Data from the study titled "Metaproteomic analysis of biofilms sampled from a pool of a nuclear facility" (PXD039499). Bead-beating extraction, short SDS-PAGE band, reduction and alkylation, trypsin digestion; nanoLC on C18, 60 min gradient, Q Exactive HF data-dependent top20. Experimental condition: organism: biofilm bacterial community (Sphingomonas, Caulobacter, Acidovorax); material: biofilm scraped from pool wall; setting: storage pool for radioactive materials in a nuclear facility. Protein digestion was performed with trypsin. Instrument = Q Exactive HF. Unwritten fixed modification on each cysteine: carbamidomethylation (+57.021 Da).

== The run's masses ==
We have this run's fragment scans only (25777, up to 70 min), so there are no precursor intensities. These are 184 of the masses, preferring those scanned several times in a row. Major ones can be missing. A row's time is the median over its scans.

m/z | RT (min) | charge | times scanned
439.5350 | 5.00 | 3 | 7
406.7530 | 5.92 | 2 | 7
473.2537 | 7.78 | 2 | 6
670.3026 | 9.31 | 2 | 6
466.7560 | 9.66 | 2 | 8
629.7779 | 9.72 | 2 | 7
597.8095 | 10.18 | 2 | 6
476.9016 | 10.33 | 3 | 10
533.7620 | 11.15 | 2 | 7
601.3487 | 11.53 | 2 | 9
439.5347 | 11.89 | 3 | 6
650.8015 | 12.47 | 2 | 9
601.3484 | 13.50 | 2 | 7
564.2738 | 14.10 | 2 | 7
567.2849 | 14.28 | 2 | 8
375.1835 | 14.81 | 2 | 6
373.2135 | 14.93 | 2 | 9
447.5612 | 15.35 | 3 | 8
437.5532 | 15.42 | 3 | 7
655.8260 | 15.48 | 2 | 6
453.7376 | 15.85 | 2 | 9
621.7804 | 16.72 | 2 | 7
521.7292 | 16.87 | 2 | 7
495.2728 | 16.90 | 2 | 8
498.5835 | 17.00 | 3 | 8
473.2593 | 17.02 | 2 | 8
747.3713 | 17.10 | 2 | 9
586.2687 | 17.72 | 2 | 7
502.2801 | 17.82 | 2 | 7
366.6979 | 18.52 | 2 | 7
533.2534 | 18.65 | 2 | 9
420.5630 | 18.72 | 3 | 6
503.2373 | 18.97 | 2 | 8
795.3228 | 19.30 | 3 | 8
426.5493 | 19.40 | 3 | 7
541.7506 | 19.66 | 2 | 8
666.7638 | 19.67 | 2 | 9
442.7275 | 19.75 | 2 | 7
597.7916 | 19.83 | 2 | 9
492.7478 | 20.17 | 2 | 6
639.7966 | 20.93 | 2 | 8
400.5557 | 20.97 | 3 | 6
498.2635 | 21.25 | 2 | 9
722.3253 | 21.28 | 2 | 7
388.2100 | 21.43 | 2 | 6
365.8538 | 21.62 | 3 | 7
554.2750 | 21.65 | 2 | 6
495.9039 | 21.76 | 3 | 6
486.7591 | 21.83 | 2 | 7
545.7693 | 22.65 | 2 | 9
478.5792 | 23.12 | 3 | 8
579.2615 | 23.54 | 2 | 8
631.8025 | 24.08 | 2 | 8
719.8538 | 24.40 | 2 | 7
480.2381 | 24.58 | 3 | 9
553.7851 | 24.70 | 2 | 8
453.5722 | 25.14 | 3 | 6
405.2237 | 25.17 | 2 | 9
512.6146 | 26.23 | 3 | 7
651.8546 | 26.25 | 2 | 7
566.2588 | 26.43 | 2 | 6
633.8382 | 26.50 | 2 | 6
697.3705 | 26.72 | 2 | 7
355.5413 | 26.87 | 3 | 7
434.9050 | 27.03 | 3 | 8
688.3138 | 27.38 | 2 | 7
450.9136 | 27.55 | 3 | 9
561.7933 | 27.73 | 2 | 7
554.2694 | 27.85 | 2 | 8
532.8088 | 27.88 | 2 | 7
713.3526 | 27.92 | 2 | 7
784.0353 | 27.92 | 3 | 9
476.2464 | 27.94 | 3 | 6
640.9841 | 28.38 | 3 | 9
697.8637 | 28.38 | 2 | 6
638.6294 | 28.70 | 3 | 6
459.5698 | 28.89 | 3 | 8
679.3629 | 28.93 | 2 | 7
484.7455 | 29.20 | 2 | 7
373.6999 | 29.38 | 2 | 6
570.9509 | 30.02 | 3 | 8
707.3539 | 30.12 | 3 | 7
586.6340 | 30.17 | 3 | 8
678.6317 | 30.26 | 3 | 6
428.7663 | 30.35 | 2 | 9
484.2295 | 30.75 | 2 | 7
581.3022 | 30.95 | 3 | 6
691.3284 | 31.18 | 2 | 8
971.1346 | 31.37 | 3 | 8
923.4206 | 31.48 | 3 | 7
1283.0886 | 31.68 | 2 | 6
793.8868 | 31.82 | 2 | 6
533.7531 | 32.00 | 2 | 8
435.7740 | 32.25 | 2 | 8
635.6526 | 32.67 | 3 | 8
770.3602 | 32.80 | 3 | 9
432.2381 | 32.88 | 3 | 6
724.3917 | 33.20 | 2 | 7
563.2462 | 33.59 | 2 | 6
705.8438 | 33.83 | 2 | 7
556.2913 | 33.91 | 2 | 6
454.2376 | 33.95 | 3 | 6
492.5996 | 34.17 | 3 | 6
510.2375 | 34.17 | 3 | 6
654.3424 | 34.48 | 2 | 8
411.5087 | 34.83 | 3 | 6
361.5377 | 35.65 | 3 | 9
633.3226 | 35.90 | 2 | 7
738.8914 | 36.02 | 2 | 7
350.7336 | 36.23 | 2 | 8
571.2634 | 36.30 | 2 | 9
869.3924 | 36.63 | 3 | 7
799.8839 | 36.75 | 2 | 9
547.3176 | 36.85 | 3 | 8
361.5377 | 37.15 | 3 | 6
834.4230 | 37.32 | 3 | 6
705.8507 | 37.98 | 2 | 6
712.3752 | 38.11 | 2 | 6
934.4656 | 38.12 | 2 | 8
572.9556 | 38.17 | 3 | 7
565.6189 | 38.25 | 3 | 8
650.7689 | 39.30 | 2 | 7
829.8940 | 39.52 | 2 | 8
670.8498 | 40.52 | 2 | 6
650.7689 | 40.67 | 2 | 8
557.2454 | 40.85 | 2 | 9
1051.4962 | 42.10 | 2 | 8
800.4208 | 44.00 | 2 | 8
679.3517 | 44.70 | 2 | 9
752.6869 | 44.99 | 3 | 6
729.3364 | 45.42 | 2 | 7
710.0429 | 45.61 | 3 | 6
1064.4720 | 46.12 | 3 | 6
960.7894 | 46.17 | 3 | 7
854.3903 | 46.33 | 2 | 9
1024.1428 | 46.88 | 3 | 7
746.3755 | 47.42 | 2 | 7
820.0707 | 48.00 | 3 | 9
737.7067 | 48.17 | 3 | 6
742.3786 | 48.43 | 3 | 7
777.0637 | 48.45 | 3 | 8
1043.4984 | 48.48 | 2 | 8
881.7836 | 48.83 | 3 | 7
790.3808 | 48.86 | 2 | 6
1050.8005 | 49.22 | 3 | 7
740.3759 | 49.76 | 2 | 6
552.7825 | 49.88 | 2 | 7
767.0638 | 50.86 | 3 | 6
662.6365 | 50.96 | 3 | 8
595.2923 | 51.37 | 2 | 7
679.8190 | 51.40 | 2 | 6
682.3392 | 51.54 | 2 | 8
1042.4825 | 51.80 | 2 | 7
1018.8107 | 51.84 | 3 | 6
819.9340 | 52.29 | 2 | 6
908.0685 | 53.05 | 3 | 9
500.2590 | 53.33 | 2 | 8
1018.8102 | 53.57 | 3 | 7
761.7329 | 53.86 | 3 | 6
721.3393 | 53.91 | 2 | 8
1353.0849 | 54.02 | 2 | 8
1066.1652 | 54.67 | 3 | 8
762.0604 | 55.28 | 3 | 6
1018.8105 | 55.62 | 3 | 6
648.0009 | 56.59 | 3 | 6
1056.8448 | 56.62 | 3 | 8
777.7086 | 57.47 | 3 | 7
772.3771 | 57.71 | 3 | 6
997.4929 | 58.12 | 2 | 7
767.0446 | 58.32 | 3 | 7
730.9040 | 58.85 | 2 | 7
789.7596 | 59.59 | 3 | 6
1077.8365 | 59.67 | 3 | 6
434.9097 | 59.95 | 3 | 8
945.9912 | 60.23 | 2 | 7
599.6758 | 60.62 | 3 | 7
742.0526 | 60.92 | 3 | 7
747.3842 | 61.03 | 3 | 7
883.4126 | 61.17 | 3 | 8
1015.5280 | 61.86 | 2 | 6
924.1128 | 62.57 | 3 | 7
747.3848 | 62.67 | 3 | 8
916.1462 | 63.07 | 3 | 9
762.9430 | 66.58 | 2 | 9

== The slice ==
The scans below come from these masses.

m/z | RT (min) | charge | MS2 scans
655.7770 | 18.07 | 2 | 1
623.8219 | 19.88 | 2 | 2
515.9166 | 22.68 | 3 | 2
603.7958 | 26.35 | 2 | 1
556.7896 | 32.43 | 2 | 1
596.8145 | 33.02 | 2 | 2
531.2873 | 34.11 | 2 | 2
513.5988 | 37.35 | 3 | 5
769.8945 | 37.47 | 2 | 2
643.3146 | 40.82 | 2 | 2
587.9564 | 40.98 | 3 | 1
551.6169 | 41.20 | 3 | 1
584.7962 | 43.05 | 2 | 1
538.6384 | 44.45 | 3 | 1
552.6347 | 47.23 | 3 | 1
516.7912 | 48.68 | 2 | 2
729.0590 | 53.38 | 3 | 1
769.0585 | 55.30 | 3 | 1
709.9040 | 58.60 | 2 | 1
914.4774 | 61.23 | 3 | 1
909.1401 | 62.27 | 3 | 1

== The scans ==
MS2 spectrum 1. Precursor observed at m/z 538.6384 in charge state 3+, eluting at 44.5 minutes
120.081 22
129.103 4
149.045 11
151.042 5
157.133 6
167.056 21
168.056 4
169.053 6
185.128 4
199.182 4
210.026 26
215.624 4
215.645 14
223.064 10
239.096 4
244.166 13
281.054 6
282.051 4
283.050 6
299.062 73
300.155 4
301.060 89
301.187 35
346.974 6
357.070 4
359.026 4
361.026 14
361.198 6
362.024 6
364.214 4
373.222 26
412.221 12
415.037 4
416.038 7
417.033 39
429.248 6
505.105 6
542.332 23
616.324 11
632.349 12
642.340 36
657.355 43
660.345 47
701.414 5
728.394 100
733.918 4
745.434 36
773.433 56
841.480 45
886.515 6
Annotated peaks: 244.17 -> y2 +PK | 301.19 -> y3 +G | 429.25 -> y4 +Q | 542.33 -> y5 +L | 657.36 -> y6 +D | 728.39 -> y7 +A | 841.48 -> y8 +L | 733.92 -> y14^2+ | 361.20 -> b3 +FGR | 660.35 -> b6 +PTT | 773.43 -> b7 +I | 886.52 -> b8 +L | 129.10 -> y1-H2O | 412.22 -> y4-NH3 | 642.34 -> b6-H2O | 632.35 -> a6 | 745.43 -> a7 | 157.13 -> LA-CO internal | 185.13 -> LA internal | 300.16 -> PTT internal | 120.08 -> F immonium
Proposed sequence: FGRPTTILADLQGPK (confidence 0.99)

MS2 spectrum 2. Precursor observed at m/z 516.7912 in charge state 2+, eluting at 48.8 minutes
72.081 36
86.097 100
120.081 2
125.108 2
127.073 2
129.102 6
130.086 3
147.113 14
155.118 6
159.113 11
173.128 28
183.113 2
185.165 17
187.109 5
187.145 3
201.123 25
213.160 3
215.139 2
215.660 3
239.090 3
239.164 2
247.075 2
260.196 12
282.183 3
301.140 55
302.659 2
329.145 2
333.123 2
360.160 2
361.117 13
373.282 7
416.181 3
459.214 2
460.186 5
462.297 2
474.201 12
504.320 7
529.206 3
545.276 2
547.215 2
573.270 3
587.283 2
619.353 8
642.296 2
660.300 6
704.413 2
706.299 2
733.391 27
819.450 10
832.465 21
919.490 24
Annotated peaks: 147.11 -> y1 +K | 260.20 -> y2 +I | 373.28 -> y3 +L | 504.32 -> y4 +M | 619.35 -> y5 +D | 733.39 -> y6 +N | 832.47 -> y7 +V | 919.49 -> y8 +S | 201.12 -> b2 +LS | 660.30 -> b6 | 129.10 -> y1-H2O | 130.09 -> y1-NH3 | 183.11 -> b2-H2O | 282.18 -> b3-H2O | 642.30 -> b6-H2O | 173.13 -> a2 | 159.11 -> SV-CO internal | 187.11 -> SV internal | 247.08 -> DM internal | 329.15 -> VND internal | 360.16 -> DML internal | 361.12 -> NDM internal | 460.19 -> VNDM internal | 474.20 -> NDML internal | 72.08 -> V immonium | 86.10 -> L/I immonium
Proposed sequence: LSVNDMLIK (confidence 0.99)

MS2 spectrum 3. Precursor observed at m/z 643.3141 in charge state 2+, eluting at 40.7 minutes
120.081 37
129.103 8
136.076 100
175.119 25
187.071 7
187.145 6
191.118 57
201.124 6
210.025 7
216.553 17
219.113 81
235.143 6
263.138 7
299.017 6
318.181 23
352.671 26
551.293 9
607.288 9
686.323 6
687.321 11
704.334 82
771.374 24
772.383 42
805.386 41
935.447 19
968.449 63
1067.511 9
Annotated peaks: 175.12 -> y1 +R | 607.29 -> y5 | 704.33 -> y6 +P | 352.67 -> y6^2+ | 805.39 -> y7 +T | 968.45 -> y8 +Y | 1067.51 -> y9 +V | 219.11 -> b2 +AF | 318.18 -> b3 +V | 686.32 -> y6-H2O | 191.12 -> a2 | 235.14 -> VY-CO internal | 263.14 -> VY internal | 120.08 -> F immonium | 136.08 -> Y immonium
Proposed sequence: AFVYTPPGYDR (confidence 0.99)

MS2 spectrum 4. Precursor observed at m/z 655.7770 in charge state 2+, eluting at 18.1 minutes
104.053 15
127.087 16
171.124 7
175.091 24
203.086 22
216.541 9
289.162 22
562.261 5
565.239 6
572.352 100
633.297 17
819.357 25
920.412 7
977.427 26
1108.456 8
Annotated peaks: 289.16 -> y2 +NR | 562.26 -> y5 +TGD | 633.30 -> y6 +A | 819.36 -> y8 +GE | 920.41 -> y9 +T | 977.43 -> y10 +G | 1108.46 -> y11 +M | 203.09 -> b2 +AM | 175.09 -> a2 | 104.05 -> M immonium
Proposed sequence: AMMGTGEATGDNR (confidence 0.99)

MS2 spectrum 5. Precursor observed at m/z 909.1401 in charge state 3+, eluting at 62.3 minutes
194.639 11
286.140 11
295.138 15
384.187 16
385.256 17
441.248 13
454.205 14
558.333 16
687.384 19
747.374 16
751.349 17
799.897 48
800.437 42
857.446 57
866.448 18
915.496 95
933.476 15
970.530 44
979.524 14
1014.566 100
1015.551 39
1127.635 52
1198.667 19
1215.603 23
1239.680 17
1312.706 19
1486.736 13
Annotated peaks: 558.33 -> y6 | 687.38 -> y7 +E | 915.50 -> y9 +DI | 1014.57 -> y10 +V | 1127.64 -> y11 +L | 1198.67 -> y12 +A | 1312.71 -> y13 +N | 441.25 -> b4 | 933.48 -> b8 | 1215.60 -> b11 +PAN | 384.19 -> ANPT internal | 747.37 -> PMIYLE internal
Proposed sequence: VPMIYLESPANPTNALVDIEAVAAAR (confidence 0.90)

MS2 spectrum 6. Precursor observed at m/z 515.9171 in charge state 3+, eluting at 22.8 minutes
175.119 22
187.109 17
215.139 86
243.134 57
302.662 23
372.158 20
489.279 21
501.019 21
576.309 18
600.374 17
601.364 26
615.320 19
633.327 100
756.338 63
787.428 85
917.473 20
Annotated peaks: none made
Proposed sequence: unidentified

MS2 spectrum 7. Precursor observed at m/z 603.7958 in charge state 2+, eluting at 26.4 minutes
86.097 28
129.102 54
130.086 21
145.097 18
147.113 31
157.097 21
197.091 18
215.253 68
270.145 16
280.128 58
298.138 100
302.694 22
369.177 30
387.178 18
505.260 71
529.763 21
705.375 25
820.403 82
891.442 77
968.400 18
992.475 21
Annotated peaks: 147.11 -> y1 +K | 505.26 -> y4 +TQE | 705.38 -> y6 +TV | 820.40 -> y7 +D | 891.44 -> y8 +A | 129.10 -> y1-H2O | 130.09 -> y1-NH3 | 197.09 -> b2-H2O | 298.14 -> b3-H2O | 369.18 -> b4-H2O
Proposed sequence: (+42.01)-ATTADTVTQEK (confidence 0.99)

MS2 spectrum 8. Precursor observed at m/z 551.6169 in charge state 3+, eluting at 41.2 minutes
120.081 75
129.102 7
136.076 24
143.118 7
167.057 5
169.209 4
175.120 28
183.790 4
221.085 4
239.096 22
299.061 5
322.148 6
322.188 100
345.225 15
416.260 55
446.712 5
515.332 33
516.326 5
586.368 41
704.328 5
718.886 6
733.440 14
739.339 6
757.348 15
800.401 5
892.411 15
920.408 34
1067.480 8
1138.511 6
Annotated peaks: 175.12 -> y1 +R | 345.23 -> y3 +VA | 416.26 -> y4 +A | 515.33 -> y5 +V | 586.37 -> y6 +A | 733.44 -> y7 +F | 718.89 -> y13^2+ | 757.35 -> b7 | 920.41 -> b8 +Y | 1067.48 -> b9 +F | 1138.51 -> b10 +A | 739.34 -> b7-H2O | 892.41 -> a8 | 120.08 -> F immonium | 136.08 -> Y immonium
Proposed sequence: TDERPASYFAVAVAR (confidence 0.99)

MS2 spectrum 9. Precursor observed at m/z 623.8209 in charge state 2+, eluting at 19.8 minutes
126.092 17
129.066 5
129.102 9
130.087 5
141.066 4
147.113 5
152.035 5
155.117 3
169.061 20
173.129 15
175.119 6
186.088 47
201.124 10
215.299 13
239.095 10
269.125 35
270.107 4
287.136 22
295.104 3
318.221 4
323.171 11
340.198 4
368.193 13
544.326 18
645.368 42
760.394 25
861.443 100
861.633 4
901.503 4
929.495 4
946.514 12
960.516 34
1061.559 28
Annotated peaks: 175.12 -> y1 +R | 544.33 -> y5 | 645.37 -> y6 +T | 760.39 -> y7 +D | 861.44 -> y8 +T | 960.52 -> y9 +V | 1061.56 -> y10 +T | 186.09 -> b2 +GQ | 287.14 -> b3 +T | 169.06 -> b2-NH3 | 269.13 -> b3-H2O | 270.11 -> b3-NH3 | 368.19 -> b4-H2O | 129.07 -> GA internal | 173.13 -> TV-CO internal | 201.12 -> TV internal
Proposed sequence: GQTVTDTGAQIR (confidence 0.99)

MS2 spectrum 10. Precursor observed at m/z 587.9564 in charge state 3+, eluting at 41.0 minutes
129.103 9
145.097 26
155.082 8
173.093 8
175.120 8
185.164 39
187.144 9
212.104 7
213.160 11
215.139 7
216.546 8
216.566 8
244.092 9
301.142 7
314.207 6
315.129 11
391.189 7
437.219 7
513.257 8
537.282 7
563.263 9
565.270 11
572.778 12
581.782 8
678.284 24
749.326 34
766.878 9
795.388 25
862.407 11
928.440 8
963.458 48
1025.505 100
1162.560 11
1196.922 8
Annotated peaks: 175.12 -> y1 +R | 391.19 -> y3 +SE | 928.44 -> y8 | 1025.51 -> y9 +P | 513.26 -> y9^2+ | 1162.56 -> y10 +H | 581.78 -> y10^2+ | 766.88 -> y14^2+ | 795.39 -> y15^2+ +G | 173.09 -> b2 +AT | 572.78 -> y10-H2O^2+ | 155.08 -> b2-H2O | 212.10 -> b3-H2O | 437.22 -> b10-H2O^2+ | 145.10 -> a2 | 244.09 -> GAD internal | 315.13 -> GADA internal
Proposed sequence: ATGADAIHPGYGFLSER (confidence 0.90)

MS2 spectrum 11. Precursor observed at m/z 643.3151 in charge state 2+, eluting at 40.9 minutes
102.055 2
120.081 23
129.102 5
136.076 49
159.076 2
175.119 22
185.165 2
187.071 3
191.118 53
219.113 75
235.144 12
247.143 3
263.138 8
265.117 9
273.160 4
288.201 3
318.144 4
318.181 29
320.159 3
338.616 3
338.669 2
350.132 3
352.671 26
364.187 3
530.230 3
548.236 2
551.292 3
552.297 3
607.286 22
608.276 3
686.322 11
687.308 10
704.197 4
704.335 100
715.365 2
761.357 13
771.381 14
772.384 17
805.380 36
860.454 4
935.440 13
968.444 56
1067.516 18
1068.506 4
Same precursor as scan 3 and at about the same time. The peaks in common include scan 3's b3, y1, y5, y6, y6^2+, y7, y8 and y9.
Annotated peaks: 175.12 -> y1 +R | 607.29 -> y5 | 704.34 -> y6 +P | 352.67 -> y6^2+ | 805.38 -> y7 +T | 968.44 -> y8 +Y | 1067.52 -> y9 +V | 219.11 -> b2 +AF | 318.18 -> b3 +V | 686.32 -> y6-H2O | 687.31 -> y6-NH3 | 191.12 -> a2 | 235.14 -> VY-CO internal | 247.14 -> FV internal | 263.14 -> VY internal | 265.12 -> YT internal | 318.14 -> PGY internal | 364.19 -> VYT internal | 120.08 -> F immonium | 136.08 -> Y immonium
Proposed sequence: AFVYTPPGYDR (confidence 0.99)

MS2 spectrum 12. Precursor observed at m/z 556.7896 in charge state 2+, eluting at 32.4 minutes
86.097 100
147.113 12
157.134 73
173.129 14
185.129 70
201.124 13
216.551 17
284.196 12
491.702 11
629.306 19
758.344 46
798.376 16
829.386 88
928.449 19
Annotated peaks: 629.31 -> y4 | 758.34 -> y5 +E | 829.39 -> y6 +A | 928.45 -> y7 +V | 185.13 -> b2 +AL | 284.20 -> b3 +V | 157.13 -> a2 | 86.10 -> L/I immonium
Proposed sequence: ALVAEYYQR (confidence 0.99)

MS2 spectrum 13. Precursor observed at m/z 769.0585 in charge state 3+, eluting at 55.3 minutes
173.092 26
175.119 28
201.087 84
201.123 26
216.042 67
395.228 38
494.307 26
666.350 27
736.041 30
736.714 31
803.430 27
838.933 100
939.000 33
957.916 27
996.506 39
Annotated peaks: 395.23 -> y3 +FTK | 494.31 -> y4 +V | 666.35 -> y6 +GD | 803.43 -> y14^2+ | 838.93 -> y15^2+ +A | 939.00 -> y17^2+ +SL | 996.51 -> y18^2+ +D | 201.09 -> b2 +EA | 173.09 -> a2 | 201.12 -> SL internal
Proposed sequence: EALDSLAADHDFLLKGDVFTK (confidence 0.90)

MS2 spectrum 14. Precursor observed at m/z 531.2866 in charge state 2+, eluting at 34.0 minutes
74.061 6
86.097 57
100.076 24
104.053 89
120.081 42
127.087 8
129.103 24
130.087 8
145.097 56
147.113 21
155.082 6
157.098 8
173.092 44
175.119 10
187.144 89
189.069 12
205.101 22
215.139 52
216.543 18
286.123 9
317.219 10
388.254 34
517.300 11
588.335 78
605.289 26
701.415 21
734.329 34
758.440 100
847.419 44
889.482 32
Annotated peaks: 147.11 -> y1 +K | 317.22 -> y3 +GL | 388.25 -> y4 +A | 517.30 -> y5 +E | 588.34 -> y6 +A | 701.42 -> y7 +I | 758.44 -> y8 +G | 889.48 -> y9 +M | 173.09 -> b2 +AT | 129.10 -> y1-H2O | 130.09 -> y1-NH3 | 155.08 -> b2-H2O | 286.12 -> b3-H2O | 145.10 -> a2 | 189.07 -> MG internal | 74.06 -> T immonium | 86.10 -> L/I immonium | 104.05 -> M immonium
Proposed sequence: ATMGIAEAGLK (confidence 0.99)

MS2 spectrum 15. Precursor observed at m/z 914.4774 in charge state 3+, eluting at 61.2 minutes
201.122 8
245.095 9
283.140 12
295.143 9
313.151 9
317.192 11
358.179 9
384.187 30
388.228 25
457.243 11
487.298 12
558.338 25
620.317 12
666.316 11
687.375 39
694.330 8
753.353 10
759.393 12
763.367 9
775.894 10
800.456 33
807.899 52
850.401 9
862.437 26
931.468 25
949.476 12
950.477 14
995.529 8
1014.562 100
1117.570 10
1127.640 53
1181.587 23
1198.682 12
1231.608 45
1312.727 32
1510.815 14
Compared with scan 5, this peptide measures about 16.01 Da heavier. Recurring here: that scan's y6, y7, y10, y11, y12 and y13. Moved by the same mass: scan 5's b8 to 949.48, b11 to 1231.61.
Annotated peaks: 317.19 -> y3 +AAR | 388.23 -> y4 +A | 487.30 -> y5 +V | 558.34 -> y6 +A | 687.38 -> y7 +E | 800.46 -> y8 +I | 1014.56 -> y10 +VD | 1127.64 -> y11 +L | 1198.68 -> y12 +A | 1312.73 -> y13 +N | 1510.82 -> y15 +PT | 457.24 -> b4 | 620.32 -> b5 +Y | 862.44 -> b7 +LE | 949.48 -> b8 +S | 1117.57 -> b10 +PA | 1231.61 -> b11 +N | 931.47 -> b8-H2O | 245.10 -> PM(+15.99) internal | 283.14 -> PAN internal | 313.15 -> NPT internal | 358.18 -> PM(+15.99)I internal | 384.19 -> ANPT internal | 763.37 -> PM(+15.99)IYLE internal | 950.48 -> b8 M+1
Proposed sequence: VPM(+15.99)IYLESPANPTNALVDIEAVAAAR (confidence 0.99)

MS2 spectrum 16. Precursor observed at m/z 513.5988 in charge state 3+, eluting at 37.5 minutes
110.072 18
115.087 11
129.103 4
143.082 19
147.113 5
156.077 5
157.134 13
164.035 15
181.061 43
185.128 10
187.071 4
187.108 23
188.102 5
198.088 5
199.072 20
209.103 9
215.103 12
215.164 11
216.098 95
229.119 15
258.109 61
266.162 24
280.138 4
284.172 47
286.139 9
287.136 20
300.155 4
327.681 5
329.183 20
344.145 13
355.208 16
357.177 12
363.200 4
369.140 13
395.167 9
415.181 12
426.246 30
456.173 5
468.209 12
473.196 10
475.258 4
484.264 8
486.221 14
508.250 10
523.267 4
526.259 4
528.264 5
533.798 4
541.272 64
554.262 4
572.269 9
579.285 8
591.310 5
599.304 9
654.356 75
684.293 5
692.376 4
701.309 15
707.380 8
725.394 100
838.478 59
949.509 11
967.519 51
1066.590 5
Annotated peaks: 147.11 -> y1 +K | 284.17 -> y2 +H | 355.21 -> y3 +A | 426.25 -> y4 +A | 541.27 -> y5 +D | 654.36 -> y6 +L | 327.68 -> y6^2+ | 725.39 -> y7 +A | 363.20 -> y7^2+ | 838.48 -> y8 +L | 967.52 -> y9 +E | 484.26 -> y9^2+ | 1066.59 -> y10 +V | 533.80 -> y10^2+ | 591.31 -> y11^2+ +D | 216.10 -> b2 +SQ | 287.14 -> b3 +A | 473.20 -> b5 +AD | 572.27 -> b6 +V | 701.31 -> b7 +E | 129.10 -> y1-H2O | 266.16 -> y2-H2O | 523.27 -> y5-H2O | 707.38 -> y7-H2O | 949.51 -> y9-H2O | 475.26 -> y9-H2O^2+ | 198.09 -> b2-H2O | 199.07 -> b2-NH3 | 456.17 -> b5-NH3 | 554.26 -> b6-H2O | 188.10 -> a2 | 115.09 -> AA-CO internal | 143.08 -> AA internal | 157.13 -> LA-CO internal | 185.13 -> LA internal | 187.07 -> AD internal | 187.11 -> DV-CO internal | 209.10 -> AH internal | 215.10 -> DV internal | 229.12 -> VE internal | 258.11 -> AAD internal | 280.14 -> AAH internal | 286.14 -> ADV internal | 300.16 -> ALD internal | 344.15 -> DVE internal | 357.18 -> AADV internal | 395.17 -> DAAH internal | 415.18 -> ADVE internal | 110.07 -> H immonium
Proposed sequence: SQAADVELALDAAHK (confidence 0.99)

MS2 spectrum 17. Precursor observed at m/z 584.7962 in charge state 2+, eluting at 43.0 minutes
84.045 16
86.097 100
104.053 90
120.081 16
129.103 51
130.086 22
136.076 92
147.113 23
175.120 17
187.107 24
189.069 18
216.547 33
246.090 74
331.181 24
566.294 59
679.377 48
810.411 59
Annotated peaks: 147.11 -> y1 +K | 566.29 -> y5 | 679.38 -> y6 +L | 810.41 -> y7 +M | 189.07 -> b2 +MG | 246.09 -> b3 +G | 129.10 -> y1-H2O | 130.09 -> y1-NH3 | 84.05 -> Q-NH3 immonium | 86.10 -> L/I immonium | 104.05 -> M immonium | 136.08 -> Y immonium
Proposed sequence: MGGLMLGYAQK (confidence 0.99)

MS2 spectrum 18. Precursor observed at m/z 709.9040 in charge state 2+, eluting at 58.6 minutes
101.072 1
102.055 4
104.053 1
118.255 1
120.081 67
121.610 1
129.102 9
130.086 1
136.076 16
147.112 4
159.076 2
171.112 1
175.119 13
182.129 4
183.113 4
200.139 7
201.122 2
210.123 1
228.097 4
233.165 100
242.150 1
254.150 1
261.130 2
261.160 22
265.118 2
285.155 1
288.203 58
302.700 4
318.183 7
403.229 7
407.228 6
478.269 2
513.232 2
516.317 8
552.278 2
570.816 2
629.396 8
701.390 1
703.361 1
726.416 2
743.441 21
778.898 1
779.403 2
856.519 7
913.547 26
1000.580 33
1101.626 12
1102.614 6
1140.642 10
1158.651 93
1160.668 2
Annotated peaks: 175.12 -> y1 +R | 288.20 -> y2 +L | 403.23 -> y3 +D | 516.32 -> y4 +L | 629.40 -> y5 +L | 743.44 -> y6 +N | 856.52 -> y7 +L | 913.55 -> y8 +G | 1000.58 -> y9 +S | 1101.63 -> y10 +T | 1158.65 -> y11 +G | 261.16 -> b2 +FI | 318.18 -> b3 +G | 726.42 -> y6-NH3 | 1140.64 -> y11-H2O | 570.82 -> y11-H2O^2+ | 233.17 -> a2 | 701.39 -> precursor-NH3^2+ | 159.08 -> GT internal | 171.11 -> IG internal | 285.16 -> GLN internal | 120.08 -> F immonium
Proposed sequence: FIGTSGLNLLDLR (confidence 0.99)

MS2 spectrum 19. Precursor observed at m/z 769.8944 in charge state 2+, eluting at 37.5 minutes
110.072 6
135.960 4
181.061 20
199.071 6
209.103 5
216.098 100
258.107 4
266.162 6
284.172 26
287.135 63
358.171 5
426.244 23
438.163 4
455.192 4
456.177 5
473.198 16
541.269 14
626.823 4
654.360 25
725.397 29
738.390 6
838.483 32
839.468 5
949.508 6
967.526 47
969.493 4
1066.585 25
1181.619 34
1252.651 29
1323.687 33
The same neutral mass as scan 16, in a different charge state and at about the same time. Recurring here: that scan's y2, y4, y5, y6, y7, y8, y9 and y10.
Annotated peaks: 284.17 -> y2 +HK | 426.24 -> y4 +AA | 541.27 -> y5 +D | 654.36 -> y6 +L | 725.40 -> y7 +A | 838.48 -> y8 +L | 967.53 -> y9 +E | 1066.59 -> y10 +V | 1181.62 -> y11 +D | 1252.65 -> y12 +A | 626.82 -> y12^2+ | 1323.69 -> y13 +A | 216.10 -> b2 +SQ | 287.14 -> b3 +A | 358.17 -> b4 +A | 473.20 -> b5 +D | 266.16 -> y2-H2O | 949.51 -> y9-H2O | 199.07 -> b2-NH3 | 455.19 -> b5-H2O | 456.18 -> b5-NH3 | 209.10 -> AH internal | 258.11 -> AAD internal | 110.07 -> H immonium
Proposed sequence: SQAADVELALDAAHK (confidence 0.99)

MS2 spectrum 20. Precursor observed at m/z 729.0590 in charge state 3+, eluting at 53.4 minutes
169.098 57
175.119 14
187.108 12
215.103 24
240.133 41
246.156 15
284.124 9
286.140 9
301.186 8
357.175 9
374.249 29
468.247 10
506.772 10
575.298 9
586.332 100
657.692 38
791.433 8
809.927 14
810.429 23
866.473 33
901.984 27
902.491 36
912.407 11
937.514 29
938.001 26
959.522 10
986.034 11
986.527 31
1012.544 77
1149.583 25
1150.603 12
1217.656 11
Annotated peaks: 175.12 -> y1 +R | 374.25 -> y3 +AK | 586.33 -> y5 +PD | 1012.54 -> y9 | 506.77 -> y9^2+ | 1149.58 -> y10 +H | 575.30 -> y10^2+ | 809.93 -> y14^2+ | 866.47 -> y15^2+ +L | 901.98 -> y16^2+ +A | 937.51 -> y17^2+ +A | 986.03 -> y18^2+ +P | 657.69 -> y18^3+ | 215.10 -> b2 +VD | 187.11 -> a2 | 169.10 -> PA internal | 240.13 -> PAA internal | 284.12 -> DPA internal | 357.18 -> LDQ internal | 468.25 -> PAALD internal | 810.43 -> y14^2+ M+1 | 902.49 -> y16^2+ M+1
Proposed sequence: VDPAALDQLLHPTLDPDAKR (confidence 0.99)

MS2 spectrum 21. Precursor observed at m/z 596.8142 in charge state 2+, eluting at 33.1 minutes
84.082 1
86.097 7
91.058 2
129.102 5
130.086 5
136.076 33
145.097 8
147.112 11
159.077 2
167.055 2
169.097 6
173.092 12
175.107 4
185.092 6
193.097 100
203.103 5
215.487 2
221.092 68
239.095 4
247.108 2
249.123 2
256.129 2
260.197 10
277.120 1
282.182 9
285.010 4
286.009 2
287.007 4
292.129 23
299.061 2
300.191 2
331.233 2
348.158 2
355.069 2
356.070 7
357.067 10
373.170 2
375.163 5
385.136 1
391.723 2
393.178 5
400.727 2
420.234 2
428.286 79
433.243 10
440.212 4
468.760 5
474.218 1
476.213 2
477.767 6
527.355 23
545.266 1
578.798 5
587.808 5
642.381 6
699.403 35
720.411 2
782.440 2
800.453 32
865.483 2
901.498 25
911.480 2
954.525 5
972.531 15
Annotated peaks: 147.11 -> y1 +K | 260.20 -> y2 +L | 331.23 -> y3 +A | 428.29 -> y4 +P | 527.36 -> y5 +V | 642.38 -> y6 +D | 699.40 -> y7 +G | 800.45 -> y8 +T | 400.73 -> y8^2+ | 901.50 -> y9 +T | 972.53 -> y10 +A | 221.09 -> b2 +GY | 292.13 -> b3 +A | 393.18 -> b4 +T | 129.10 -> y1-H2O | 130.09 -> y1-NH3 | 782.44 -> y8-H2O | 391.72 -> y8-H2O^2+ | 954.53 -> y10-H2O | 477.77 -> y10-H2O^2+ | 375.16 -> b4-H2O | 476.21 -> b5-H2O | 193.10 -> a2 | 587.81 -> precursor-H2O^2+ | 145.10 -> AT-CO internal | 159.08 -> TG internal | 169.10 -> PA internal | 173.09 -> AT internal | 175.11 -> TT-CO internal | 185.09 -> TT-H2O internal | 203.10 -> TT internal | 282.18 -> PAL internal | 373.17 -> TGDV internal | 84.08 -> K-NH3 immonium | 86.10 -> L/I immonium | 136.08 -> Y immonium
Proposed sequence: GYATTGDVPALK (confidence 0.99)

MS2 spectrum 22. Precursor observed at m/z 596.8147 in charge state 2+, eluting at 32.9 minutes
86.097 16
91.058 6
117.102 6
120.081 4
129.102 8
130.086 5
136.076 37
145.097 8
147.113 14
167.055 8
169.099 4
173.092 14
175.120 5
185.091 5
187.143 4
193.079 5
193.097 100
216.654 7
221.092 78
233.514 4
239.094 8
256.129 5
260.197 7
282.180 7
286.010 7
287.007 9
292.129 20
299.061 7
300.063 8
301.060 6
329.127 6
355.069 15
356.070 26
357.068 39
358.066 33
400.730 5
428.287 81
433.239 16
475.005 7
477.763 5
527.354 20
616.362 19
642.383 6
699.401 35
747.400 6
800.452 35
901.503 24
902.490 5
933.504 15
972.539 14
Same precursor as scan 21 and at about the same time. Recurring here: scan 21's y4, y5, y6, y7, y8, y8^2+, y9 and y10.
Annotated peaks: 147.11 -> y1 +K | 260.20 -> y2 +L | 428.29 -> y4 +PA | 527.35 -> y5 +V | 642.38 -> y6 +D | 699.40 -> y7 +G | 800.45 -> y8 +T | 400.73 -> y8^2+ | 901.50 -> y9 +T | 972.54 -> y10 +A | 221.09 -> b2 +GY | 292.13 -> b3 +A | 129.10 -> y1-H2O | 130.09 -> y1-NH3 | 477.76 -> y10-H2O^2+ | 193.10 -> a2 | 145.10 -> AT-CO internal | 173.09 -> AT internal | 282.18 -> PAL internal | 86.10 -> L/I immonium | 136.08 -> Y immonium
Proposed sequence: GYATTGDVPALK (confidence 0.99)

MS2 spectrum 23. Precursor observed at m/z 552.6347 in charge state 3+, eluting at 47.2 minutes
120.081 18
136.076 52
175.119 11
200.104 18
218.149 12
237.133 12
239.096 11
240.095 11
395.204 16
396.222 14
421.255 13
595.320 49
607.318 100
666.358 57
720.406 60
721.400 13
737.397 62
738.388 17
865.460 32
Annotated peaks: 175.12 -> y1 +R | 395.20 -> y3 +GY | 595.32 -> y5 +SL | 666.36 -> y6 +A | 737.40 -> y7 +A | 865.46 -> y8 +Q | 237.13 -> b2 +HV | 421.26 -> b4 +LA | 607.32 -> b6 +AD | 720.41 -> b7 +I | 396.22 -> b8^2+ +A | 200.10 -> AQ internal | 136.08 -> Y immonium
Proposed sequence: HVLAADIAQAASLGYR (confidence 0.99)

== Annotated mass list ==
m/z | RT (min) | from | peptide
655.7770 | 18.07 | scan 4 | AMMGTGEATGDNR
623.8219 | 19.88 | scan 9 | GQTVTDTGAQIR
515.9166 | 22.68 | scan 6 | unassigned
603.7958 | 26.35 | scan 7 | (+42.01)-ATTADTVTQEK
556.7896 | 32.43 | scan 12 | ALVAEYYQR
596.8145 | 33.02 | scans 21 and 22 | GYATTGDVPALK
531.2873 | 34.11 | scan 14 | ATMGIAEAGLK
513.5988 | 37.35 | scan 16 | SQAADVELALDAAHK
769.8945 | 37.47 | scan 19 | SQAADVELALDAAHK
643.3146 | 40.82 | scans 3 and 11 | AFVYTPPGYDR
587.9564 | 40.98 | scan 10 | ATGADAIHPGYGFLSER
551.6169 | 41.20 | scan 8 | TDERPASYFAVAVAR
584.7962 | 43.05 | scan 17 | MGGLMLGYAQK
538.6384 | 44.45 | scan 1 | FGRPTTILADLQGPK
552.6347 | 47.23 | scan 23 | HVLAADIAQAASLGYR
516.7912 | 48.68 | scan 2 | LSVNDMLIK
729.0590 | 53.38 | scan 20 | VDPAALDQLLHPTLDPDAKR
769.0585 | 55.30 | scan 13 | EALDSLAADHDFLLKGDVFTK
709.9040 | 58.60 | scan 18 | FIGTSGLNLLDLR
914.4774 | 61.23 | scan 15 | VPM(+15.99)IYLESPANPTNALVDIEAVAAAR
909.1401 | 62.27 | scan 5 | VPMIYLESPANPTNALVDIEAVAAAR